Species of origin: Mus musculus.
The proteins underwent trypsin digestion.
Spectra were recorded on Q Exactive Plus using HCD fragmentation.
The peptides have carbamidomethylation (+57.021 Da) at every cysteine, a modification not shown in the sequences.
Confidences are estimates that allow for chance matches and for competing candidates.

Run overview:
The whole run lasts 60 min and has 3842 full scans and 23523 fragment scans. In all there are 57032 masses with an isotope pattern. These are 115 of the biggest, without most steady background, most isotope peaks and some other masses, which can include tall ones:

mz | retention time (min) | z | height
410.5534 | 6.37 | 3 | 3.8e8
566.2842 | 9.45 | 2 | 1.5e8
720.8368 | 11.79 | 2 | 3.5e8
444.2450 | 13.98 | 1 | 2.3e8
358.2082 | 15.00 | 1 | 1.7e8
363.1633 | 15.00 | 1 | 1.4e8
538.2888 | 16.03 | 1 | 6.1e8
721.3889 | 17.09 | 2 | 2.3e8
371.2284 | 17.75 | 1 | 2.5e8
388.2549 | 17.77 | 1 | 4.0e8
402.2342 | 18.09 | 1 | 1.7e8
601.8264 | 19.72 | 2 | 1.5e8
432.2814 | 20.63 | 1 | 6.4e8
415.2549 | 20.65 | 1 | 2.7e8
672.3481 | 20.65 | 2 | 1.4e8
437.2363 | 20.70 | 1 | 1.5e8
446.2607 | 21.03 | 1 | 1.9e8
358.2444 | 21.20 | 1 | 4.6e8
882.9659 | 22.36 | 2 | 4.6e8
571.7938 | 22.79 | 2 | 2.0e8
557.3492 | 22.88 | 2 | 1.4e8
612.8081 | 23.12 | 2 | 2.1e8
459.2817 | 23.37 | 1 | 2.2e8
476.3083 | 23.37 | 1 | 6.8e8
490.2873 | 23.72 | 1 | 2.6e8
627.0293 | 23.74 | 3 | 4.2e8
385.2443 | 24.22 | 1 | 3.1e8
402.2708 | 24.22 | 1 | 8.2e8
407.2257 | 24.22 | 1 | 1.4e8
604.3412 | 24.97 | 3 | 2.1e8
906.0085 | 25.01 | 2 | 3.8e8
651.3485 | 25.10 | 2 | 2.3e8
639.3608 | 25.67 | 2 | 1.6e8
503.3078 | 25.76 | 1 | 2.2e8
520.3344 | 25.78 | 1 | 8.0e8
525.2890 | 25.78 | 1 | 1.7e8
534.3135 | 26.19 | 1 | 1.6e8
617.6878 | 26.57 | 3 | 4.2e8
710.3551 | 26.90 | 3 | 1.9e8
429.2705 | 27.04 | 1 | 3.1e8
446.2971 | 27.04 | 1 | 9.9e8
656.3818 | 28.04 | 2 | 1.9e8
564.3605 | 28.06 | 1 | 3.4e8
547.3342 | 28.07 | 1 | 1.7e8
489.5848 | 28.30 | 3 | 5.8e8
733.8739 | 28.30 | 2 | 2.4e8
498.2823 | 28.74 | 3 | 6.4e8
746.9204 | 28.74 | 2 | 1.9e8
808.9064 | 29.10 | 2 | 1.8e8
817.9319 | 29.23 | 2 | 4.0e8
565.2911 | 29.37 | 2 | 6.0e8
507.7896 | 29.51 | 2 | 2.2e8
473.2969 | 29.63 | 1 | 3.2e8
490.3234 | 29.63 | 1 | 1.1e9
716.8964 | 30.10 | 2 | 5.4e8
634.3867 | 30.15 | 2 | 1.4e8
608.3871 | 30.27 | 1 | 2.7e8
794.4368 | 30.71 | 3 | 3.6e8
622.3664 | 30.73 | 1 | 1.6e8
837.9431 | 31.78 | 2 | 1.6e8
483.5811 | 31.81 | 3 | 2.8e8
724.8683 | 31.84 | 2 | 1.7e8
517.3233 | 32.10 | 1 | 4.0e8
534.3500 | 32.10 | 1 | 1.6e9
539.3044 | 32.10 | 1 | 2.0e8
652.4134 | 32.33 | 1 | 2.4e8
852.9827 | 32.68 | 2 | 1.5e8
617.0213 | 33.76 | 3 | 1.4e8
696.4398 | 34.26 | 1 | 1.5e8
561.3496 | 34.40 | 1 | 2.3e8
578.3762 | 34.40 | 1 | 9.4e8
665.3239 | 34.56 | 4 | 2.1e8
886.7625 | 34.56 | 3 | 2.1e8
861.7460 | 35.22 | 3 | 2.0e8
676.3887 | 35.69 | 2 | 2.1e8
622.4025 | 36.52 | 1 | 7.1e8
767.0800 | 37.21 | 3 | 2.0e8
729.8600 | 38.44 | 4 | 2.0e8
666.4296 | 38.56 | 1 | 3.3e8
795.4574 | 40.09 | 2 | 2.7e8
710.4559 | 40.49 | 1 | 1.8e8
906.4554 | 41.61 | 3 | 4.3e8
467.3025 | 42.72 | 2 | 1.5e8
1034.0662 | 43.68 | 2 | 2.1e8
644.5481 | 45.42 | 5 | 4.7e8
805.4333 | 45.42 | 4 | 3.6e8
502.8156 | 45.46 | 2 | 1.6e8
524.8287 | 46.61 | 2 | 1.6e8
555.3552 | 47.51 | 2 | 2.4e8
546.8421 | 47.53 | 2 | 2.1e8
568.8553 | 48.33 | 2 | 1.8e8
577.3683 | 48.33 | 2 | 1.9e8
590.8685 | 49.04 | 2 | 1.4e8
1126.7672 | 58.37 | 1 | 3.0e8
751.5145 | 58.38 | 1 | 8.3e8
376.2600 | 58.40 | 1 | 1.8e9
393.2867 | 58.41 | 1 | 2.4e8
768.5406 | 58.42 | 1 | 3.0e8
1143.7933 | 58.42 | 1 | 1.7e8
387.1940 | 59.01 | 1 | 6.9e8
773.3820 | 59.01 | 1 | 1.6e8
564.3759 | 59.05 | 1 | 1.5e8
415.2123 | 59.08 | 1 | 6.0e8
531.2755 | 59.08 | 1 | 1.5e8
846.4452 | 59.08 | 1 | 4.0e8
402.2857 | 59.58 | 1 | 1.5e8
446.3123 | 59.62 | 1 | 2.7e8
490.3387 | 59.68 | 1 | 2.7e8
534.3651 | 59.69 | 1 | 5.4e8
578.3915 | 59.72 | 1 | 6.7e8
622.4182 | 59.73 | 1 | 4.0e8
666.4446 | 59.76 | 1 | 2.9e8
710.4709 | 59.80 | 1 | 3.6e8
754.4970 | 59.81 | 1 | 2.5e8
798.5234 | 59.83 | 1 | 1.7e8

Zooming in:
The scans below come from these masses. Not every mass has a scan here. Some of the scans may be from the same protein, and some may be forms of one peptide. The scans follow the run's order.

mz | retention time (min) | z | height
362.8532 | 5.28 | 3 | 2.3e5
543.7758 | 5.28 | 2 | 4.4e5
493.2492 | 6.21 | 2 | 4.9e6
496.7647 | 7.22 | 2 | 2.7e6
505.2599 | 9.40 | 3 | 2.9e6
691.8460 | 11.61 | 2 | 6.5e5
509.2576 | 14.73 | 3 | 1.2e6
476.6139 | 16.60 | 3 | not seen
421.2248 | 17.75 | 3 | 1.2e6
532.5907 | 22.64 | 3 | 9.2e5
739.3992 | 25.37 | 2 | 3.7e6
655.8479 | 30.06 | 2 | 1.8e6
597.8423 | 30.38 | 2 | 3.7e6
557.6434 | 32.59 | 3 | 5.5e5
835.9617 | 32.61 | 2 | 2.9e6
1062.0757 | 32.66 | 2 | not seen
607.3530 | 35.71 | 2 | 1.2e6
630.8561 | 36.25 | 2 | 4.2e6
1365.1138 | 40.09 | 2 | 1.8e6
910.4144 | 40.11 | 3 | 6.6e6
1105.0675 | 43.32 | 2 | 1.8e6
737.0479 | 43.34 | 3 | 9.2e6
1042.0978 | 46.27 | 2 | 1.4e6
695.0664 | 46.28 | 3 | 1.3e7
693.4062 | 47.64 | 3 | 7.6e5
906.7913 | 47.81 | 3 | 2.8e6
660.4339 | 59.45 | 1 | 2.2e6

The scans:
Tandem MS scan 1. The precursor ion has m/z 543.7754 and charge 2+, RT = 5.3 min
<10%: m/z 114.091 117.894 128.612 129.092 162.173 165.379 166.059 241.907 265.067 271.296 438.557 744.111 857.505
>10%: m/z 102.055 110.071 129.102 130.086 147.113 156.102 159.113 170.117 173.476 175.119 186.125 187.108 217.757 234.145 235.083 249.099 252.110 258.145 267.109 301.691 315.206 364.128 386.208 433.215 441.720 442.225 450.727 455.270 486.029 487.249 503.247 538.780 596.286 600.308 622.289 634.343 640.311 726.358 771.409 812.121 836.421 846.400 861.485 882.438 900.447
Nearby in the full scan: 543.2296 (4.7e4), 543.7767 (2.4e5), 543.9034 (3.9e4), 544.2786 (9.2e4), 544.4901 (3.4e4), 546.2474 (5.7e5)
Best candidate: SVEHDK(hib)ASK (fairly high)
Marked peaks: y1 147.113 | y2 234.145 | y5 634.343 | y6 771.409 | y6²⁺ 386.208 | y7 900.447 | y7²⁺ 450.727 | b2 187.108 | y1-H2O 129.102 | y1-NH3 130.086 | y7-H2O 882.438 | y7-H2O²⁺ 441.720 | a2 159.113 | imm E 102.055 | imm H 110.071 | y7-H2O²⁺ 13C 442.225

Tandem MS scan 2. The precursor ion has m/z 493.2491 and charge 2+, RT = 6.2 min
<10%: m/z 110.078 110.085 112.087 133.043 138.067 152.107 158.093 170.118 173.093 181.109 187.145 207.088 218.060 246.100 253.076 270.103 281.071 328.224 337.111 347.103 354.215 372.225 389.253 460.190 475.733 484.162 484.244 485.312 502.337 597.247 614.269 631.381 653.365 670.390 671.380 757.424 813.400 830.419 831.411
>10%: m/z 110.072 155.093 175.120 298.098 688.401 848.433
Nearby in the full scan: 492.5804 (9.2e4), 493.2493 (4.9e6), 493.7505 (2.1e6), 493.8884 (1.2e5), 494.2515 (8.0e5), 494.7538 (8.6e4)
Best candidate: HCGELK(hib)R (fairly high)
Marked peaks: y1 175.120 | y2 389.253 | y3 502.337 | y4 631.381 | y5 688.401 | y6 848.433 | b2 298.098 | b4 484.162 | b5 597.247 | y1-NH3 158.093 | y2-NH3 372.225 | y3-NH3 485.312 | y5-H2O 670.390 | y5-NH3 671.380 | y6-H2O 830.419 | y6-NH3 831.411 | b3-H2O 337.111 | a2 270.103 | prec-H2O²⁺ 484.244 | internal-CG 218.060 | internal-LK(hib) 328.224 | internal-CGE 347.103 | internal-CGEL 460.190 | imm H 110.072 | imm R-NH3 112.087 | imm C(cam) 133.043

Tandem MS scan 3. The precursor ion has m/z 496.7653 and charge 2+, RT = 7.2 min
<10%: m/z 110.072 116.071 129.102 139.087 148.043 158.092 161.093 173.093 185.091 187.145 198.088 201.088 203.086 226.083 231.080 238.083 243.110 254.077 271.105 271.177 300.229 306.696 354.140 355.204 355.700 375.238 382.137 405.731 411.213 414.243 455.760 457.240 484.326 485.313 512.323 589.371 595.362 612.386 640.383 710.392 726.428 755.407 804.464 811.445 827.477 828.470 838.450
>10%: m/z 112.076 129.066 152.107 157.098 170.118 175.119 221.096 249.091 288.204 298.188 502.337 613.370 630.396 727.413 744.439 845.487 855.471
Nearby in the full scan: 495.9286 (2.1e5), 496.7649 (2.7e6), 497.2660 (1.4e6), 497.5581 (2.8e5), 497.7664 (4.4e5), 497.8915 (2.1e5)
Best candidate: M(ox)TNQK(hib)IR (fairly high)
Marked peaks: y1 175.119 | y2 288.204 | y3 502.337 | y4 630.396 | y5 744.439 | y6 845.487 | b2 249.091 | y1-NH3 158.092 | y2-NH3 271.177 | y3-H2O 484.326 | y3-NH3 485.313 | y4-H2O 612.386 | y4-NH3 613.370 | y5-NH3 727.413 | y6-H2O 827.477 | y6-H2O²⁺ 414.243 | b2-CH4SO 185.091 | b2-H2O 231.080 | a2 221.096 | internal-NQ 243.110 | internal-NQK(hib) 457.240

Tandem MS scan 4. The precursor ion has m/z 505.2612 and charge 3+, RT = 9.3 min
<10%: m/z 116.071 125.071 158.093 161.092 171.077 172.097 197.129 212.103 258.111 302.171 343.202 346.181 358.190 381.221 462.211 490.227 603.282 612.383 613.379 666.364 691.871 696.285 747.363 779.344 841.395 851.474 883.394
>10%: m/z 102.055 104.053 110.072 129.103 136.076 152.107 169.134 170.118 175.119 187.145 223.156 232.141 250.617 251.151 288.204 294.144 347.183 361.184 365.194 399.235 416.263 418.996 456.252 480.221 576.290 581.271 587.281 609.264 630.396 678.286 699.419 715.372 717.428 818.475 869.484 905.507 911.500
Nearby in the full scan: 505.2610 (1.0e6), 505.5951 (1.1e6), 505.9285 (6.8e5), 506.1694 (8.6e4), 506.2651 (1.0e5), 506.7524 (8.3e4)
Best candidate: MK(hib)QEPVKPEEGR (fairly high)
Marked peaks: y1 175.119 | y2 232.141 | y3 361.184 | y4 490.227 | y5 587.281 | y5²⁺ 294.144 | y6 715.372 | y6²⁺ 358.190 | y8 911.500 | y8²⁺ 456.252 | y11²⁺ 691.871 | b2 346.181 | b4 603.282 | y1-NH3 158.093 | y10-NH3²⁺ 576.290 | imm E 102.055 | imm M 104.053

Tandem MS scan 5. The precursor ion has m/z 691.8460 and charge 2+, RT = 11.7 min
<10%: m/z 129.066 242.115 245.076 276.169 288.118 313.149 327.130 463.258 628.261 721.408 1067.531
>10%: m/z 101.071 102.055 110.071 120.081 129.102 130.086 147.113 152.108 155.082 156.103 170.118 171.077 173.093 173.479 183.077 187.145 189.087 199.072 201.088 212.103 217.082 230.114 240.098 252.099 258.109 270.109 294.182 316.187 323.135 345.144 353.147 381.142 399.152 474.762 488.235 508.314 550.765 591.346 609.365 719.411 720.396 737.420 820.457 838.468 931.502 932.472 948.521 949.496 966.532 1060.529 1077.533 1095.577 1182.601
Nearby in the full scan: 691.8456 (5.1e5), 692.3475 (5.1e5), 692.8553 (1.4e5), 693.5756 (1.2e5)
Best candidate: EASEQTQTK(hib)FK (fairly high)
Marked peaks: y1 147.113 | y2 294.182 | y3 508.314 | y4 609.365 | y5 737.420 | y6 838.468 | y7 966.532 | y8 1095.577 | y9 1182.601 | b2 201.088 | b3 288.118 | y1-H2O 129.102 | y1-NH3 130.086 | y2-H2O 276.169 | y4-H2O 591.346 | y5-H2O 719.411 | y5-NH3 720.396 | y6-H2O 820.457 | y7-H2O 948.521 | y7-NH3 949.496 | y7-H2O²⁺ 474.762 | b2-H2O 183.077 | b3-H2O 270.109 | b4-H2O 399.152 | b6-H2O 628.261 | a1 102.055 | a2 173.093 | internal-SE-CO 189.087 | internal-SE-H2O 199.072 | internal-QT-H2O 212.103 | internal-SE 217.082 | internal-QT 230.114 | internal-EQ-H2O 240.098 | internal-EQ 258.109 | internal-TK(hib) 316.187 | internal-SEQ-H2O 327.130 | internal-SEQ 345.144 | internal-TK(hib)F 463.258 | imm Q 101.071 | imm F 120.081

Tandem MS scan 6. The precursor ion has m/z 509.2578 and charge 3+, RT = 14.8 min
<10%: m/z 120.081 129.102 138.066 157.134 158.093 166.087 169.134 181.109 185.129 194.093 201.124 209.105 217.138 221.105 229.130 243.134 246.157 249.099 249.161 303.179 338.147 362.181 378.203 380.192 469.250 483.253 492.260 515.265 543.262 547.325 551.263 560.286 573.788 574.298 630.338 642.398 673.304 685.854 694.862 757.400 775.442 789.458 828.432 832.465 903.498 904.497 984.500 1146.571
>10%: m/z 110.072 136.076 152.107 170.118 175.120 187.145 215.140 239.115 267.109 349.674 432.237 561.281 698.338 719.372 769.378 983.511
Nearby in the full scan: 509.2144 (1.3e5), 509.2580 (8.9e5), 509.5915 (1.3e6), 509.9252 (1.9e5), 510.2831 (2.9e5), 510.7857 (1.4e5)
Best candidate: HELYK(hib)AHEWAR (fairly high)
Marked peaks: y1 175.120 | y2 246.157 | y3 432.237 | y4 561.281 | y5 698.338 | y5²⁺ 349.674 | y6 769.378 | y7 983.511 | y7²⁺ 492.260 | y8 1146.571 | y8²⁺ 573.788 | y9²⁺ 630.338 | y10²⁺ 694.862 | b2 267.109 | b3 380.192 | b4 543.262 | b5 757.400 | b6 828.432 | b7²⁺ 483.253 | y1-NH3 158.093 | y2-NH3 229.130 | y10-H2O²⁺ 685.854 | b2-H2O 249.099 | b3-H2O 362.181 | a2 239.115 | a4 515.265 | internal-AH-CO 181.109 | internal-AH 209.105 | internal-EL-CO 215.140 | internal-EL 243.134 | internal-AHE 338.147 | internal-YK(hib) 378.203 | imm H 110.072 | imm Y 136.076

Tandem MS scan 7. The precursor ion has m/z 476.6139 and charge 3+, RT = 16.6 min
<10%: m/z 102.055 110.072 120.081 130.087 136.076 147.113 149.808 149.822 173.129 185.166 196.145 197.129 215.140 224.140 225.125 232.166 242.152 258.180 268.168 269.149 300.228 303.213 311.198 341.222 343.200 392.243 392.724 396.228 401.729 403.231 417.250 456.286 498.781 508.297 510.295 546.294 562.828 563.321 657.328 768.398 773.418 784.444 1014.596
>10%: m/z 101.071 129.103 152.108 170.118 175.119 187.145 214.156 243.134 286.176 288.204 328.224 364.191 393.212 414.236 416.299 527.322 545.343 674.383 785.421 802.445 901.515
Best candidate: AK(hib)QLVQEELRK (fairly high)
Marked peaks: y1 147.113 | y2 303.213 | y3 416.299 | y4 545.343 | y5 674.383 | y6 802.445 | y6²⁺ 401.729 | y7 901.515 | y8 1014.596 | b2 286.176 | b3 414.236 | b4 527.322 | b9²⁺ 563.321 | y1-H2O 129.103 | y1-NH3 130.087 | y6-H2O 784.444 | y6-NH3 785.421 | y6-H2O²⁺ 392.724 | y6-NH3²⁺ 393.212 | y9-H2O²⁺ 562.828 | b2-H2O 268.168 | b2-NH3 269.149 | b3-H2O 396.228 | b4-NH3 510.295 | a2 258.180 | internal-QL-CO 214.156 | internal-EL-CO 215.140 | internal-EL-H2O 225.125 | internal-QL 242.152 | internal-EL 243.134 | internal-QLV 341.222 | internal-K(hib)Q 343.200 | internal-K(hib)QL 456.286 | imm Q 101.071 | imm E 102.055

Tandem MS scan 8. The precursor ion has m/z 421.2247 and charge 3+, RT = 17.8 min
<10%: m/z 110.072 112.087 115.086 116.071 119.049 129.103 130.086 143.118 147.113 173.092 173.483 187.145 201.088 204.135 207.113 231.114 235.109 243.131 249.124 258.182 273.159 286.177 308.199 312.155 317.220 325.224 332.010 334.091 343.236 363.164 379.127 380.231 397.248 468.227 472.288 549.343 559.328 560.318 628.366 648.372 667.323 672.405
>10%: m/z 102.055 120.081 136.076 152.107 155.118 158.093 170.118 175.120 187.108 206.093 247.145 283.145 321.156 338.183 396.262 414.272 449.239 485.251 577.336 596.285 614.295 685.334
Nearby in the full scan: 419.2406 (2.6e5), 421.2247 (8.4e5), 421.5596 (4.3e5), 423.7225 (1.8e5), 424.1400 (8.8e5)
Best candidate: KK(hib)AYAEFYR (medium); or K(hib)KAYAEFYR (very low)
Marked peaks (top candidate): y1 175.120 | y2 338.183 | y3 485.251 | y3²⁺ 243.131 | y4 614.295 | y5 685.334 | b2 343.236 | b3 414.272 | b4 577.336 | b5 648.372 | y1-NH3 158.093 | y2-NH3 321.156 | y3-NH3 468.227 | y4-H2O 596.285 | y5-H2O 667.323 | b2-H2O 325.224 | b3-H2O 396.262 | b3-NH3 397.248 | b4-H2O 559.328 | a4 549.343 | internal-AE-CO 173.092 | internal-AE 201.088 | internal-AY-CO 207.113 | internal-AY 235.109 | internal-K(hib)A-CO 258.182 | internal-K(hib)A 286.177 | internal-K(hib)AY 449.239 | imm E 102.055 | imm R-NH3 112.087 | imm F 120.081 | imm Y 136.076

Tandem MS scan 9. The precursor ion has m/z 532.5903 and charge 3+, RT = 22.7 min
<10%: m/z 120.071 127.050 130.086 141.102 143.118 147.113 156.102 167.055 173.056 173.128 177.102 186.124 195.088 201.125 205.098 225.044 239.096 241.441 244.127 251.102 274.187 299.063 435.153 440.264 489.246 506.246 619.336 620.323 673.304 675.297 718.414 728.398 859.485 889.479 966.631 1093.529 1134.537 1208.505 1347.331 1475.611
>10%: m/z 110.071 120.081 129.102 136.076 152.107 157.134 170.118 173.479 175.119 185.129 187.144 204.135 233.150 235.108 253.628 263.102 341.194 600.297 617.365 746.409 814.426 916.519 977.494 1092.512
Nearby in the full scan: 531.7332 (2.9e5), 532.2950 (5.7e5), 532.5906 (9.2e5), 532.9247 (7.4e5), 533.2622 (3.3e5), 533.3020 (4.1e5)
Best candidate: ALGDFDYK(hib)CVHGK (fairly high)
Marked peaks: y1 147.113 | y2 204.135 | y3 341.194 | y4 440.264 | y5 600.297 | y6 814.426 | y7 977.494 | y7²⁺ 489.246 | y8 1092.512 | b2 185.129 | y1-H2O 129.102 | y1-NH3 130.086 | y2-H2O 186.124 | a2 157.134 | internal-GD 173.056 | internal-HG 195.088 | internal-DF-CO 235.108 | internal-DF 263.102 | internal-GDFD 435.153 | imm H 110.071 | imm F 120.081 | imm Y 136.076

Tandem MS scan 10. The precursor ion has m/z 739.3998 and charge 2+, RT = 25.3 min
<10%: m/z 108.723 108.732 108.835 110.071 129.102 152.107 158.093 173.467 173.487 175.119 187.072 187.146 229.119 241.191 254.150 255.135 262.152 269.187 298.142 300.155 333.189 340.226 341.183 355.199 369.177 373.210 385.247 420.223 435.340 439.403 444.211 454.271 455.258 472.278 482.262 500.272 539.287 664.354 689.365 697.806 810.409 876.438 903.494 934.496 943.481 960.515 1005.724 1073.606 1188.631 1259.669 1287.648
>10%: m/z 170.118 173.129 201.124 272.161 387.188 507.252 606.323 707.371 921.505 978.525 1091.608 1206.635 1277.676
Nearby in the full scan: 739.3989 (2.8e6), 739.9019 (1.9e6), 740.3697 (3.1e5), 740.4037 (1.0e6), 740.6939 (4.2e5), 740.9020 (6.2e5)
Best candidate: SLADIGK(hib)TVSSASR (fairly high)
Marked peaks: y1 175.119 | y2 262.152 | y3 333.189 | y4 420.223 | y5 507.252 | y6 606.323 | y7 707.371 | y8 921.505 | y9 978.525 | y10 1091.608 | y11 1206.635 | y12 1277.676 | b2 201.124 | b3 272.161 | b4 387.188 | b5 500.272 | y1-NH3 158.093 | y7-H2O 689.365 | y8-H2O 903.494 | y9-H2O 960.515 | y10-H2O 1073.606 | y11-H2O 1188.631 | y12-H2O 1259.669 | b3-H2O 254.150 | b4-H2O 369.177 | b5-H2O 482.262 | b6-H2O 539.287 | a2 173.129 | a5 472.278 | internal-AD 187.072 | internal-DI 229.119 | internal-LAD 300.155 | internal-GK(hib)T-H2O 355.199 | internal-GK(hib)T 373.210 | internal-IGK(hib) 385.247

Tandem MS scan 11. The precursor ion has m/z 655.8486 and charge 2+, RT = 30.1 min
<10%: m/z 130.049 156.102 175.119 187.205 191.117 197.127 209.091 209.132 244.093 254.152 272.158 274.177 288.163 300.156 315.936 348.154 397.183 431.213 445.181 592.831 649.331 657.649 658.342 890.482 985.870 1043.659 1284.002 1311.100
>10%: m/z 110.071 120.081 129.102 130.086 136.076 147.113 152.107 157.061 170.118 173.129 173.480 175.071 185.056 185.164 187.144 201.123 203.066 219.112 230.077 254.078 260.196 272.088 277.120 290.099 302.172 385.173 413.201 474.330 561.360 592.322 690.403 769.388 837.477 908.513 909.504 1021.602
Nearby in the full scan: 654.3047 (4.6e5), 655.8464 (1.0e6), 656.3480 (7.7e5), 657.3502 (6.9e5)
Best candidate: DSSLAFESK(hib)LK (fairly high)
Marked peaks: y1 147.113 | y2 260.196 | y3 474.330 | y4 561.360 | y5 690.403 | y6 837.477 | y7 908.513 | y8 1021.602 | b2 203.066 | b3 290.099 | y1-H2O 129.102 | y1-NH3 130.086 | b2-H2O 185.056 | b3-H2O 272.088 | b4-H2O 385.173 | a2 175.071 | internal-SL-CO 173.129 | internal-AF-CO 191.117 | internal-SL 201.123 | internal-AF 219.112 | internal-SK(hib)-CO 274.177 | internal-FE 277.120 | internal-SK(hib) 302.172 | internal-AFE 348.154 | internal-ESK(hib)-H2O 413.201 | internal-ESK(hib) 431.213 | imm F 120.081

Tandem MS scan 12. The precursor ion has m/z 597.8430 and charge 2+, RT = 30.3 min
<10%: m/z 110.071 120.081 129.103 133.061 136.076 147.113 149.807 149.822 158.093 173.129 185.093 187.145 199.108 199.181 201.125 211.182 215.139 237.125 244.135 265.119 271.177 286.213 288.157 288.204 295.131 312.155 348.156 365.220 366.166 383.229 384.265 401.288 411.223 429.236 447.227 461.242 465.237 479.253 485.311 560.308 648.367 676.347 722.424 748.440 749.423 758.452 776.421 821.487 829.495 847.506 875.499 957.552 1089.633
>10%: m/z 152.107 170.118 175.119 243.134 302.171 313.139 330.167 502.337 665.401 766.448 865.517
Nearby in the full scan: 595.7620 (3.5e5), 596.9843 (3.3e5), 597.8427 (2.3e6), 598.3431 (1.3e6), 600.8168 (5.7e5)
Best candidate: DK(hib)VTYTLLR (fairly high)
Marked peaks: y1 175.119 | y2 288.204 | y3 401.288 | y4 502.337 | y5 665.401 | y6 766.448 | y7 865.517 | b2 330.167 | b3 429.236 | y1-NH3 158.093 | y2-NH3 271.177 | y3-NH3 384.265 | y4-NH3 485.311 | y6-H2O 748.440 | y6-NH3 749.423 | y7-H2O 847.506 | b2-H2O 312.155 | b2-NH3 313.139 | b3-H2O 411.223 | a2 302.171 | internal-VT-CO 173.129 | internal-TL-CO 187.145 | internal-VT 201.125 | internal-TL 215.139 | internal-TY-CO 237.125 | internal-TY 265.119 | internal-TYT-H2O 348.156 | internal-TYT 366.166 | internal-VTYT 465.237 | internal-TYTL 479.253 | imm Y 136.076

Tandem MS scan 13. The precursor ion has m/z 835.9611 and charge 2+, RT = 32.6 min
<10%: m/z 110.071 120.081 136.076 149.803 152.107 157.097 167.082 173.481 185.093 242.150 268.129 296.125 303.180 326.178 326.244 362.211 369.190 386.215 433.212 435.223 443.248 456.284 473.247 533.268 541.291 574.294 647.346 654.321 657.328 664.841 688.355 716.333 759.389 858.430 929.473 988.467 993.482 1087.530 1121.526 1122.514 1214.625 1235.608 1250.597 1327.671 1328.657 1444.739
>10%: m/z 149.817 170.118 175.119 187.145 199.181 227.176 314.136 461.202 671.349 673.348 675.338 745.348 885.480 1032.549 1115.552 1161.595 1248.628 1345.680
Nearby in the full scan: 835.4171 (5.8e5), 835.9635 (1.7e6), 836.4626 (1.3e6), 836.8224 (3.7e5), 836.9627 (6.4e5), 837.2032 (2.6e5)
Best candidate: LIVPSEFK(hib)PTSPNR (fairly high)
Marked peaks: y1 175.119 | y3 386.215 | y4 473.247 | y5 574.294 | y6 671.349 | y7 885.480 | y7²⁺ 443.248 | y8 1032.549 | y9 1161.595 | y10 1248.628 | y11 1345.680 | y11²⁺ 673.348 | y12 1444.739 | b2 227.176 | b3 326.244 | y3-NH3 369.190 | y6-NH3 654.321 | y11-H2O 1327.671 | y11-NH3 1328.657 | a2 199.181 | internal-PS-CO 157.097 | internal-PS-H2O 167.082 | internal-PS 185.093 | internal-PSE-H2O 296.125 | internal-PSE 314.136 | internal-FK(hib) 362.211 | internal-PSEF 461.202 | internal-PSEFK(hib) 675.338 | imm F 120.081

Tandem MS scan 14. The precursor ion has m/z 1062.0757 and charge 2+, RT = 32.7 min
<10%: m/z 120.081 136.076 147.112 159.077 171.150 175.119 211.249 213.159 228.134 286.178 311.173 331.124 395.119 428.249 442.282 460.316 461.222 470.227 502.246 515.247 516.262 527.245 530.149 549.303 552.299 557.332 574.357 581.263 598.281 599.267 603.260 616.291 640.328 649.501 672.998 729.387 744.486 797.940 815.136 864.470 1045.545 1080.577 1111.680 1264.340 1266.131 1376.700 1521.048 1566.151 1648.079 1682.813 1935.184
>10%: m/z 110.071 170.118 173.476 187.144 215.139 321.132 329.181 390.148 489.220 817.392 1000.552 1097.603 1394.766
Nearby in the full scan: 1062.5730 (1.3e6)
Best candidate: TLASENIPSLPPGGELASK(hib)R (very low)
Marked peaks: y1 175.119 | y9 1000.552 | y10 1097.603 | y10²⁺ 549.303 | y13 1394.766 | b2 215.139 | b3 286.178 | b5 502.246 | b6 616.291 | b7 729.387 | y10-NH3 1080.577 | b6-H2O 598.281 | b6-NH3 599.267 | a2 187.144 | internal-AS 159.077 | internal-NI 228.134 | internal-SEN 331.124

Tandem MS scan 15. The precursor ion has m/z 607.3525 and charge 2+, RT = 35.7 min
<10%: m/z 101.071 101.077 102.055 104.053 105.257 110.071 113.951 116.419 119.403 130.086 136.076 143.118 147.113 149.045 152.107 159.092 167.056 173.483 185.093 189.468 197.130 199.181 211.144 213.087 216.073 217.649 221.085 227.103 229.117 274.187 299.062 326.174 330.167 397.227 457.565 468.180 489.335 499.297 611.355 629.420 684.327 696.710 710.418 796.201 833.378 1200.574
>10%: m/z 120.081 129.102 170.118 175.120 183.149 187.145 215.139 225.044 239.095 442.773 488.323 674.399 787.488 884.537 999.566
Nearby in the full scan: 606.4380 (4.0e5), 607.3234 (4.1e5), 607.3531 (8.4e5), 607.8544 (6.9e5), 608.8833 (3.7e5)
Best candidate: TLDPLWK(hib)VR (fairly high)
Marked peaks: y1 175.120 | y2 274.187 | y3 488.323 | y4 674.399 | y5 787.488 | y6 884.537 | y6²⁺ 442.773 | y7 999.566 | b2 215.139 | b3 330.167 | b2-H2O 197.130 | a2 187.145 | internal-PL-CO 183.149 | internal-DP-CO 185.093 | internal-PL 211.144 | internal-DP 213.087 | internal-LD 229.117 | internal-LDP 326.174 | internal-PLW 397.227 | internal-PLWK(hib) 611.355 | imm W 159.092

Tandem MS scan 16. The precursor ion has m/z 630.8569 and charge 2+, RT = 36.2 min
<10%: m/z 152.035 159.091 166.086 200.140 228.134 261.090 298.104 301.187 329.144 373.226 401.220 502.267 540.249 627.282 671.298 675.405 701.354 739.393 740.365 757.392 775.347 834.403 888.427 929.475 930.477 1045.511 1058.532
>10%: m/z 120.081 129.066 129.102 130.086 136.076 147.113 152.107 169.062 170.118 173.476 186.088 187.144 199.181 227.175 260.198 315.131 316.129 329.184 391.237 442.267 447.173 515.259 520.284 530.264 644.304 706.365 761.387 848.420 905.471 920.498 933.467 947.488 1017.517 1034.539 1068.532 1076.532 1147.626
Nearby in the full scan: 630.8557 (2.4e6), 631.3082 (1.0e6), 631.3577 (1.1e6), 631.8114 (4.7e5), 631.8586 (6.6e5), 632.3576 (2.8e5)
Best candidate: ILNK(hib)WEMLK (fairly high)
Marked peaks: y1 147.113 | y2 260.198 | y3 391.237 | y4 520.284 | y5 706.365 | y6 920.498 | y7 1034.539 | y8 1147.626 | b2 227.175 | y1-H2O 129.102 | y1-NH3 130.086 | y3-H2O 373.226 | y4-H2O 502.267 | y7-NH3 1017.517 | a2 199.181 | internal-LNK(hib) 442.267 | internal-WEM 447.173 | internal-K(hib)WE 530.264 | internal-NK(hib)WE 644.304 | imm W 159.091

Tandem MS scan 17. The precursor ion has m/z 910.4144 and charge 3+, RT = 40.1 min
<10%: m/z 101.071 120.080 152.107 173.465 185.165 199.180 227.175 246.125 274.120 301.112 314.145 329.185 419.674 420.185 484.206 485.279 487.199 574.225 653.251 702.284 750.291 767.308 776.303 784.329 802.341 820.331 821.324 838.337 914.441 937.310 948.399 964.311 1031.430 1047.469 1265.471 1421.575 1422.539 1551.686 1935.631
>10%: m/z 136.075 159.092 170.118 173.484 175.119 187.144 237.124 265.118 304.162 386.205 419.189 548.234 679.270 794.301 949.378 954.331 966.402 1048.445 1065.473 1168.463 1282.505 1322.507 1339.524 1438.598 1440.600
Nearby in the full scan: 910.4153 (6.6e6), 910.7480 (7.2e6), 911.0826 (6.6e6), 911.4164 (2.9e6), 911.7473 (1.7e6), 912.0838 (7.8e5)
Best candidate: TYSWDNAQVLLVGNK(hib)CDMEDER (fairly high)
Marked peaks: y1 175.119 | y2 304.162 | y3 419.189 | y4 548.234 | y5 679.270 | y6 794.301 | y7 954.331 | y8 1168.463 | y9 1282.505 | y10 1339.524 | y11 1438.598 | y12 1551.686 | b2 265.118 | b5 653.251 | b6 767.308 | b7 838.337 | b8 966.402 | b9 1065.473 | y7-NH3 937.310 | y9-NH3 1265.471 | y10-NH3 1322.507 | y11-NH3 1421.575 | b7-H2O 820.331 | b8-H2O 948.399 | b8-NH3 949.378 | b9-H2O 1047.469 | b9-NH3 1048.445 | a2 237.124 | internal-LL-CO 199.180 | internal-LL 227.175 | internal-SW-CO 246.125 | internal-SW 274.120 | internal-NAQ 314.145 | internal-NK(hib) 329.185 | internal-GNK(hib) 386.205 | imm Q 101.071 | imm Y 136.075 | imm W 159.092

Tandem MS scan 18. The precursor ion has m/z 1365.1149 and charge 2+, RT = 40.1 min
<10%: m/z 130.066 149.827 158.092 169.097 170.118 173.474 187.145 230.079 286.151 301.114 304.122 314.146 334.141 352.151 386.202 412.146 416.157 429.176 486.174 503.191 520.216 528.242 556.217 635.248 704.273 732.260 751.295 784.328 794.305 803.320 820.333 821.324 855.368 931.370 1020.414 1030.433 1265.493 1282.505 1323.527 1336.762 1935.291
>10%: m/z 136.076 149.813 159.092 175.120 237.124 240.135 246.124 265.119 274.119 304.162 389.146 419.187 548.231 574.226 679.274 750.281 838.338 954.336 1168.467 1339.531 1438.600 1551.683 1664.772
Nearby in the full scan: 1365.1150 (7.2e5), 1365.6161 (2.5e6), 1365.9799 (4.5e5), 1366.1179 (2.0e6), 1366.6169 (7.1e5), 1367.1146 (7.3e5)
Same neutral mass as scan 17, at another charge and at about the same time. Shared peaks include scan 17's y5, y6, y7, y8, y9, y10, y11 and y12.
Best candidate: TYSWDNAQVLLVGNK(hib)CDMEDER (fairly high)
Marked peaks: y1 175.120 | y2 304.162 | y3 419.187 | y4 548.231 | y5 679.274 | y6 794.305 | y7 954.336 | y8 1168.467 | y9 1282.505 | y10 1339.531 | y11 1438.600 | y12 1551.683 | y13 1664.772 | b2 265.119 | b3 352.151 | b7 838.338 | y1-NH3 158.092 | y2-H2O 286.151 | y9-NH3 1265.493 | b3-H2O 334.141 | b4-H2O 520.216 | b5-H2O 635.248 | b6-NH3 750.281 | b7-H2O 820.333 | a2 237.124 | internal-DN 230.079 | internal-SW-CO 246.124 | internal-SW 274.119 | internal-DNA 301.114 | internal-NAQ 314.146 | internal-GNK(hib) 386.202 | internal-SWD 389.146 | internal-WDN 416.157 | internal-DNAQ 429.176 | internal-SWDN 503.191 | imm Y 136.076 | imm W 159.092

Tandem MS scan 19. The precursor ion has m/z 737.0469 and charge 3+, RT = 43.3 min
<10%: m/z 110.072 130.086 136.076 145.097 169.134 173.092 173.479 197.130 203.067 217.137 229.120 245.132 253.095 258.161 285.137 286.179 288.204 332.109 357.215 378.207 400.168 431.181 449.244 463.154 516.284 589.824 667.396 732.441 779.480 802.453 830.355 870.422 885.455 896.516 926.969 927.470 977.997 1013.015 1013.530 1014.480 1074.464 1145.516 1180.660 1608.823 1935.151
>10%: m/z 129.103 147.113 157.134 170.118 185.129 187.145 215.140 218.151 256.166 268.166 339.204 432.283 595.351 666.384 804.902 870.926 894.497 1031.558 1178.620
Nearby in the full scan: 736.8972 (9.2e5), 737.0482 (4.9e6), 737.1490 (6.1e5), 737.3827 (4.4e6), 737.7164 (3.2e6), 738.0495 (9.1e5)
Best candidate: AIATLMSDEVFHDIAYK(hib)AK (fairly high)
Marked peaks: y1 147.113 | y2 218.151 | y3 432.283 | y4 595.351 | y5 666.384 | y7 894.497 | y8 1031.558 | y8²⁺ 516.284 | y9 1178.620 | y9²⁺ 589.824 | y13²⁺ 804.902 | y14²⁺ 870.422 | y15²⁺ 926.969 | y17²⁺ 1013.015 | b2 185.129 | b3 256.166 | b4 357.215 | y1-H2O 129.103 | y1-NH3 130.086 | b4-H2O 339.204 | a2 157.134 | internal-AT-CO 145.097 | internal-AT 173.092 | internal-TL-CO 187.145 | internal-TL-H2O 197.130 | internal-SD 203.067 | internal-TL 215.140 | internal-LM-CO 217.137 | internal-EV 229.120 | internal-LM 245.132 | internal-HD 253.095 | internal-FH 285.137 | internal-K(hib)A 286.179 | internal-SDE 332.109 | internal-YK(hib) 378.207 | internal-SDEV 431.181 | internal-AYK(hib) 449.244 | internal-MSDE 463.154 | imm H 110.072 | imm Y 136.076 | y14²⁺ 13C 870.926 | y15²⁺ 13C 927.470

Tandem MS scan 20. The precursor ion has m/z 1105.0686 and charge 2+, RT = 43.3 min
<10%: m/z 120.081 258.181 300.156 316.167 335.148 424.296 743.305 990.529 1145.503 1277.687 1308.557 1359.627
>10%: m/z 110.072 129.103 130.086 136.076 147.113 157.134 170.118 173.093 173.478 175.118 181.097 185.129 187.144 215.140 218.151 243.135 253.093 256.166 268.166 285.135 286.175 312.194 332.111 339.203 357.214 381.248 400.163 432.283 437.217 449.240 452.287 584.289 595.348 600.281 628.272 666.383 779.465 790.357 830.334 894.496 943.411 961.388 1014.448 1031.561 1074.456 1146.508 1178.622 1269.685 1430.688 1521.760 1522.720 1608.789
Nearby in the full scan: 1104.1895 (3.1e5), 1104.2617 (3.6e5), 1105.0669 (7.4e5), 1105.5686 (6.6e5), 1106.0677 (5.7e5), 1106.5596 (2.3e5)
Same neutral mass as scan 19, at another charge and at about the same time. Recurring here: that scan's y1, y2, y3, y4, y5, y7, y8 and y9.
Best candidate: AIATLMSDEVFHDIAYK(hib)AK (fairly high)
Marked peaks: y1 147.113 | y2 218.151 | y3 432.283 | y4 595.348 | y5 666.383 | y6 779.465 | y7 894.496 | y8 1031.561 | y9 1178.622 | y10 1277.687 | y12 1521.760 | y13 1608.789 | b2 185.129 | b3 256.166 | b4 357.214 | y1-H2O 129.103 | y1-NH3 130.086 | b4-H2O 339.203 | b5-H2O 452.287 | a2 157.134 | internal-AT 173.093 | internal-TL-CO 187.144 | internal-TL 215.140 | internal-HD 253.093 | internal-K(hib)A-CO 258.181 | internal-FH 285.135 | internal-K(hib)A 286.175 | internal-DIA 300.156 | internal-SDE 332.111 | internal-FHD 400.163 | internal-HDIA 437.217 | internal-AYK(hib) 449.240 | imm H 110.072 | imm F 120.081 | imm Y 136.076

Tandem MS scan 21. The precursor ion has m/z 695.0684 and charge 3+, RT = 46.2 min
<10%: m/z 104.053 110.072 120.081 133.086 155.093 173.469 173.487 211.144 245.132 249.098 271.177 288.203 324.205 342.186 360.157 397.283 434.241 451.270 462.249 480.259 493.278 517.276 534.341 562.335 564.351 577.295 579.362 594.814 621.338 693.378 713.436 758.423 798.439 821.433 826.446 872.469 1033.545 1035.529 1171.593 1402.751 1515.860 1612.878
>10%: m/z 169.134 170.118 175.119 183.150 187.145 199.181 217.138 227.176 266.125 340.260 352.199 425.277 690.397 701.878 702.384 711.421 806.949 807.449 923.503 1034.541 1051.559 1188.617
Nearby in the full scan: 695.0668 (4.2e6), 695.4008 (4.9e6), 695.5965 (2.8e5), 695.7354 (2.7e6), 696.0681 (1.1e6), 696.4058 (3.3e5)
Best candidate: LLLMPLK(hib)HQPDFIYLR (fairly high)
Marked peaks: y1 175.119 | y2 288.203 | y3 451.270 | y4 564.351 | y5 711.421 | y6 826.446 | y7 923.503 | y7²⁺ 462.249 | y8 1051.559 | y9 1188.617 | y9²⁺ 594.814 | y10 1402.751 | y10²⁺ 701.878 | y11²⁺ 758.423 | y12 1612.878 | y12²⁺ 806.949 | y13²⁺ 872.469 | b2 227.176 | b3 340.260 | y2-NH3 271.177 | y3-NH3 434.241 | y8-H2O 1033.545 | y8-NH3 1034.541 | y8-H2O²⁺ 517.276 | y9-NH3 1171.593 | y12-NH3²⁺ 798.439 | a2 199.181 | internal-PL-CO 183.150 | internal-PL 211.144 | internal-LM-CO 217.138 | internal-LM 245.132 | internal-HQ 266.125 | internal-K(hib)H-CO 324.205 | internal-LMP 342.186 | internal-K(hib)H 352.199 | internal-PDF 360.157 | internal-PLK(hib) 425.277 | internal-K(hib)HQ 480.259 | internal-PLK(hib)H 562.335 | internal-PLK(hib)HQ 690.397 | imm M 104.053 | imm H 110.072 | imm F 120.081 | y10²⁺ 13C 702.384 | y12²⁺ 13C 807.449

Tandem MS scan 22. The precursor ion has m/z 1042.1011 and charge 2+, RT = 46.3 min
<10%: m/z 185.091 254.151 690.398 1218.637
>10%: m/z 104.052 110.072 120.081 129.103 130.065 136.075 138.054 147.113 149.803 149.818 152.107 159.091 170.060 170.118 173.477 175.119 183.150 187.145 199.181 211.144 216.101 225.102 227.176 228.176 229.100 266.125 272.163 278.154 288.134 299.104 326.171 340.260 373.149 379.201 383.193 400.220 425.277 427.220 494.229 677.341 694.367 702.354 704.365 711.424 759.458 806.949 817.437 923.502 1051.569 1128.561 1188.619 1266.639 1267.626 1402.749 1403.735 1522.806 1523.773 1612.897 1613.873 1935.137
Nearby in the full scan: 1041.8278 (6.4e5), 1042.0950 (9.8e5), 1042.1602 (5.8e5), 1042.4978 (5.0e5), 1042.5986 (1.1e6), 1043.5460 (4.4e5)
The same neutral mass as scan 21, in a different charge state and at about the same time. Shared peaks include scan 21's y1, y5, y7, y8, y9, y10, y12 and y12²⁺.
Best candidate: LLLMPLK(hib)HQPDFIYLR (fairly high)
Marked peaks: y1 175.119 | y5 711.424 | y7 923.502 | y8 1051.569 | y9 1188.619 | y10 1402.749 | y12 1612.897 | y12²⁺ 806.949 | b2 227.176 | b3 340.260 | a2 199.181 | internal-PLK(hib) 425.277 | internal-PLK(hib)HQ 690.398 | imm M 104.052 | imm H 110.072 | imm F 120.081 | imm Y 136.075

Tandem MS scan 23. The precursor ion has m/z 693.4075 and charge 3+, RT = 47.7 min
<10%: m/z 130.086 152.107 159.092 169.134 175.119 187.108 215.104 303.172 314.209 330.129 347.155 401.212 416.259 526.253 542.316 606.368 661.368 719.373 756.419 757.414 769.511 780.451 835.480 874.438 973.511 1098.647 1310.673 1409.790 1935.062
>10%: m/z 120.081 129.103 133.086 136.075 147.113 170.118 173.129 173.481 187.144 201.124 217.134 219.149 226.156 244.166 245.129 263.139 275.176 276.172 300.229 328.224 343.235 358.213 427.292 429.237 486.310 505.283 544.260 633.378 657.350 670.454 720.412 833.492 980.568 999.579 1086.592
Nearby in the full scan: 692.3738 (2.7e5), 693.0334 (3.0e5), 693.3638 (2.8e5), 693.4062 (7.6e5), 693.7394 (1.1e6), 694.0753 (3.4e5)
Best candidate: SIFKPFIFVDDVK(hib)LVPK (fairly high)
Marked peaks: y1 147.113 | y2 244.166 | y3 343.235 | y5 670.454 | y6 769.511 | y8 999.579 | y9 1098.647 | b2 201.124 | b6 720.412 | b7 833.492 | b8 980.568 | y1-H2O 129.103 | y1-NH3 130.086 | y2-H2O 226.156 | a2 173.129 | internal-VDD 330.129 | internal-PFI 358.213 | internal-VK(hib)L 427.292 | internal-DVK(hib) 429.237 | internal-IFKP 486.310 | internal-PFIF 505.283 | internal-DDVK(hib) 544.260 | imm F 120.081

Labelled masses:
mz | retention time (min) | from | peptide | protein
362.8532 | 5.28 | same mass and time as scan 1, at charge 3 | SVEHDK(hib)ASK | Psmd5
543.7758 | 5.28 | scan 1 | SVEHDK(hib)ASK | Psmd5
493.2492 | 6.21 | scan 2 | HCGELK(hib)R | Tpd52l2
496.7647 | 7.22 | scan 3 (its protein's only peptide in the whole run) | M(ox)TNQK(hib)IR | Atp6ap2 (rests on one peptide)
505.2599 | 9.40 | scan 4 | MK(hib)QEPVKPEEGR | Rhoa
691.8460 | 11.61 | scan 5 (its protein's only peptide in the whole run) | EASEQTQTK(hib)FK | Fkbp15 (rests on one peptide)
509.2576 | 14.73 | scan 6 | HELYK(hib)AHEWAR | Scrn1
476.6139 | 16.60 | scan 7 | AK(hib)QLVQEELRK | Cdc42bpb
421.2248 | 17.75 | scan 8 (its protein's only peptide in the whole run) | KK(hib)AYAEFYR (site uncertain) | Cox6c (rests on one peptide)
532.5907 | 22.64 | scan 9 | ALGDFDYK(hib)CVHGK | Ppm1a
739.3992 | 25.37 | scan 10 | SLADIGK(hib)TVSSASR | Slc4a4
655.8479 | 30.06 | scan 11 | DSSLAFESK(hib)LK | Cdc42bpb
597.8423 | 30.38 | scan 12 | DK(hib)VTYTLLR | Slc4a4
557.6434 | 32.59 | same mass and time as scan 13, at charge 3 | LIVPSEFK(hib)PTSPNR | Slc4a4
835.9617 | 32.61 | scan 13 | LIVPSEFK(hib)PTSPNR | Slc4a4
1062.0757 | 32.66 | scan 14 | TLASENIPSLPPGGELASK(hib)R (only a guess) | Ppm1a, if the peptide is right
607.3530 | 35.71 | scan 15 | TLDPLWK(hib)VR | Cdc42bpb
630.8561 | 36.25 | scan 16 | ILNK(hib)WEMLK | Cdc42bpb (or a close relative)
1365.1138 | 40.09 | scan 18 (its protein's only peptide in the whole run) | TYSWDNAQVLLVGNK(hib)CDMEDER | Rab3a (rests on one peptide)
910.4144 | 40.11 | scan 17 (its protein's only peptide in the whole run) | TYSWDNAQVLLVGNK(hib)CDMEDER | Rab3a (rests on one peptide)
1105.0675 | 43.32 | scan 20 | AIATLMSDEVFHDIAYK(hib)AK | Slc4a4
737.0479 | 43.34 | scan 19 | AIATLMSDEVFHDIAYK(hib)AK | Slc4a4
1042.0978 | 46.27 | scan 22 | LLLMPLK(hib)HQPDFIYLR | Slc4a4
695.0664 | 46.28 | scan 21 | LLLMPLK(hib)HQPDFIYLR | Slc4a4
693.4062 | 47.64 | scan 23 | SIFKPFIFVDDVK(hib)LVPK | Scrn1
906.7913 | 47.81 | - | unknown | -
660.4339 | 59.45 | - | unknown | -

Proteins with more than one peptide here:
- Scans 6 and 23: 2 peptides of Secernin-1 (Scrn1, Q9CZC8). These scans cover residues 303-319 and 345-355 of its 414 residues.
- Scans 7, 11, 15 and 16: 4 peptides of Serine/threonine-protein kinase MRCK beta (Cdc42bpb, Q7TT50). These scans cover residues 106-114, 858-866, 889-899 and 902-912 of its 1713 residues. 1 of the peptides could also come from a close relative.
- Scans 10, 12, 13, 19, 20, 21 and 22: 5 peptides of Electrogenic sodium bicarbonate cotransporter 1 (Slc4a4, O88343). These scans cover residues 202-210, 223-236, 343-361, 753-766 and 928-943 of its 1079 residues.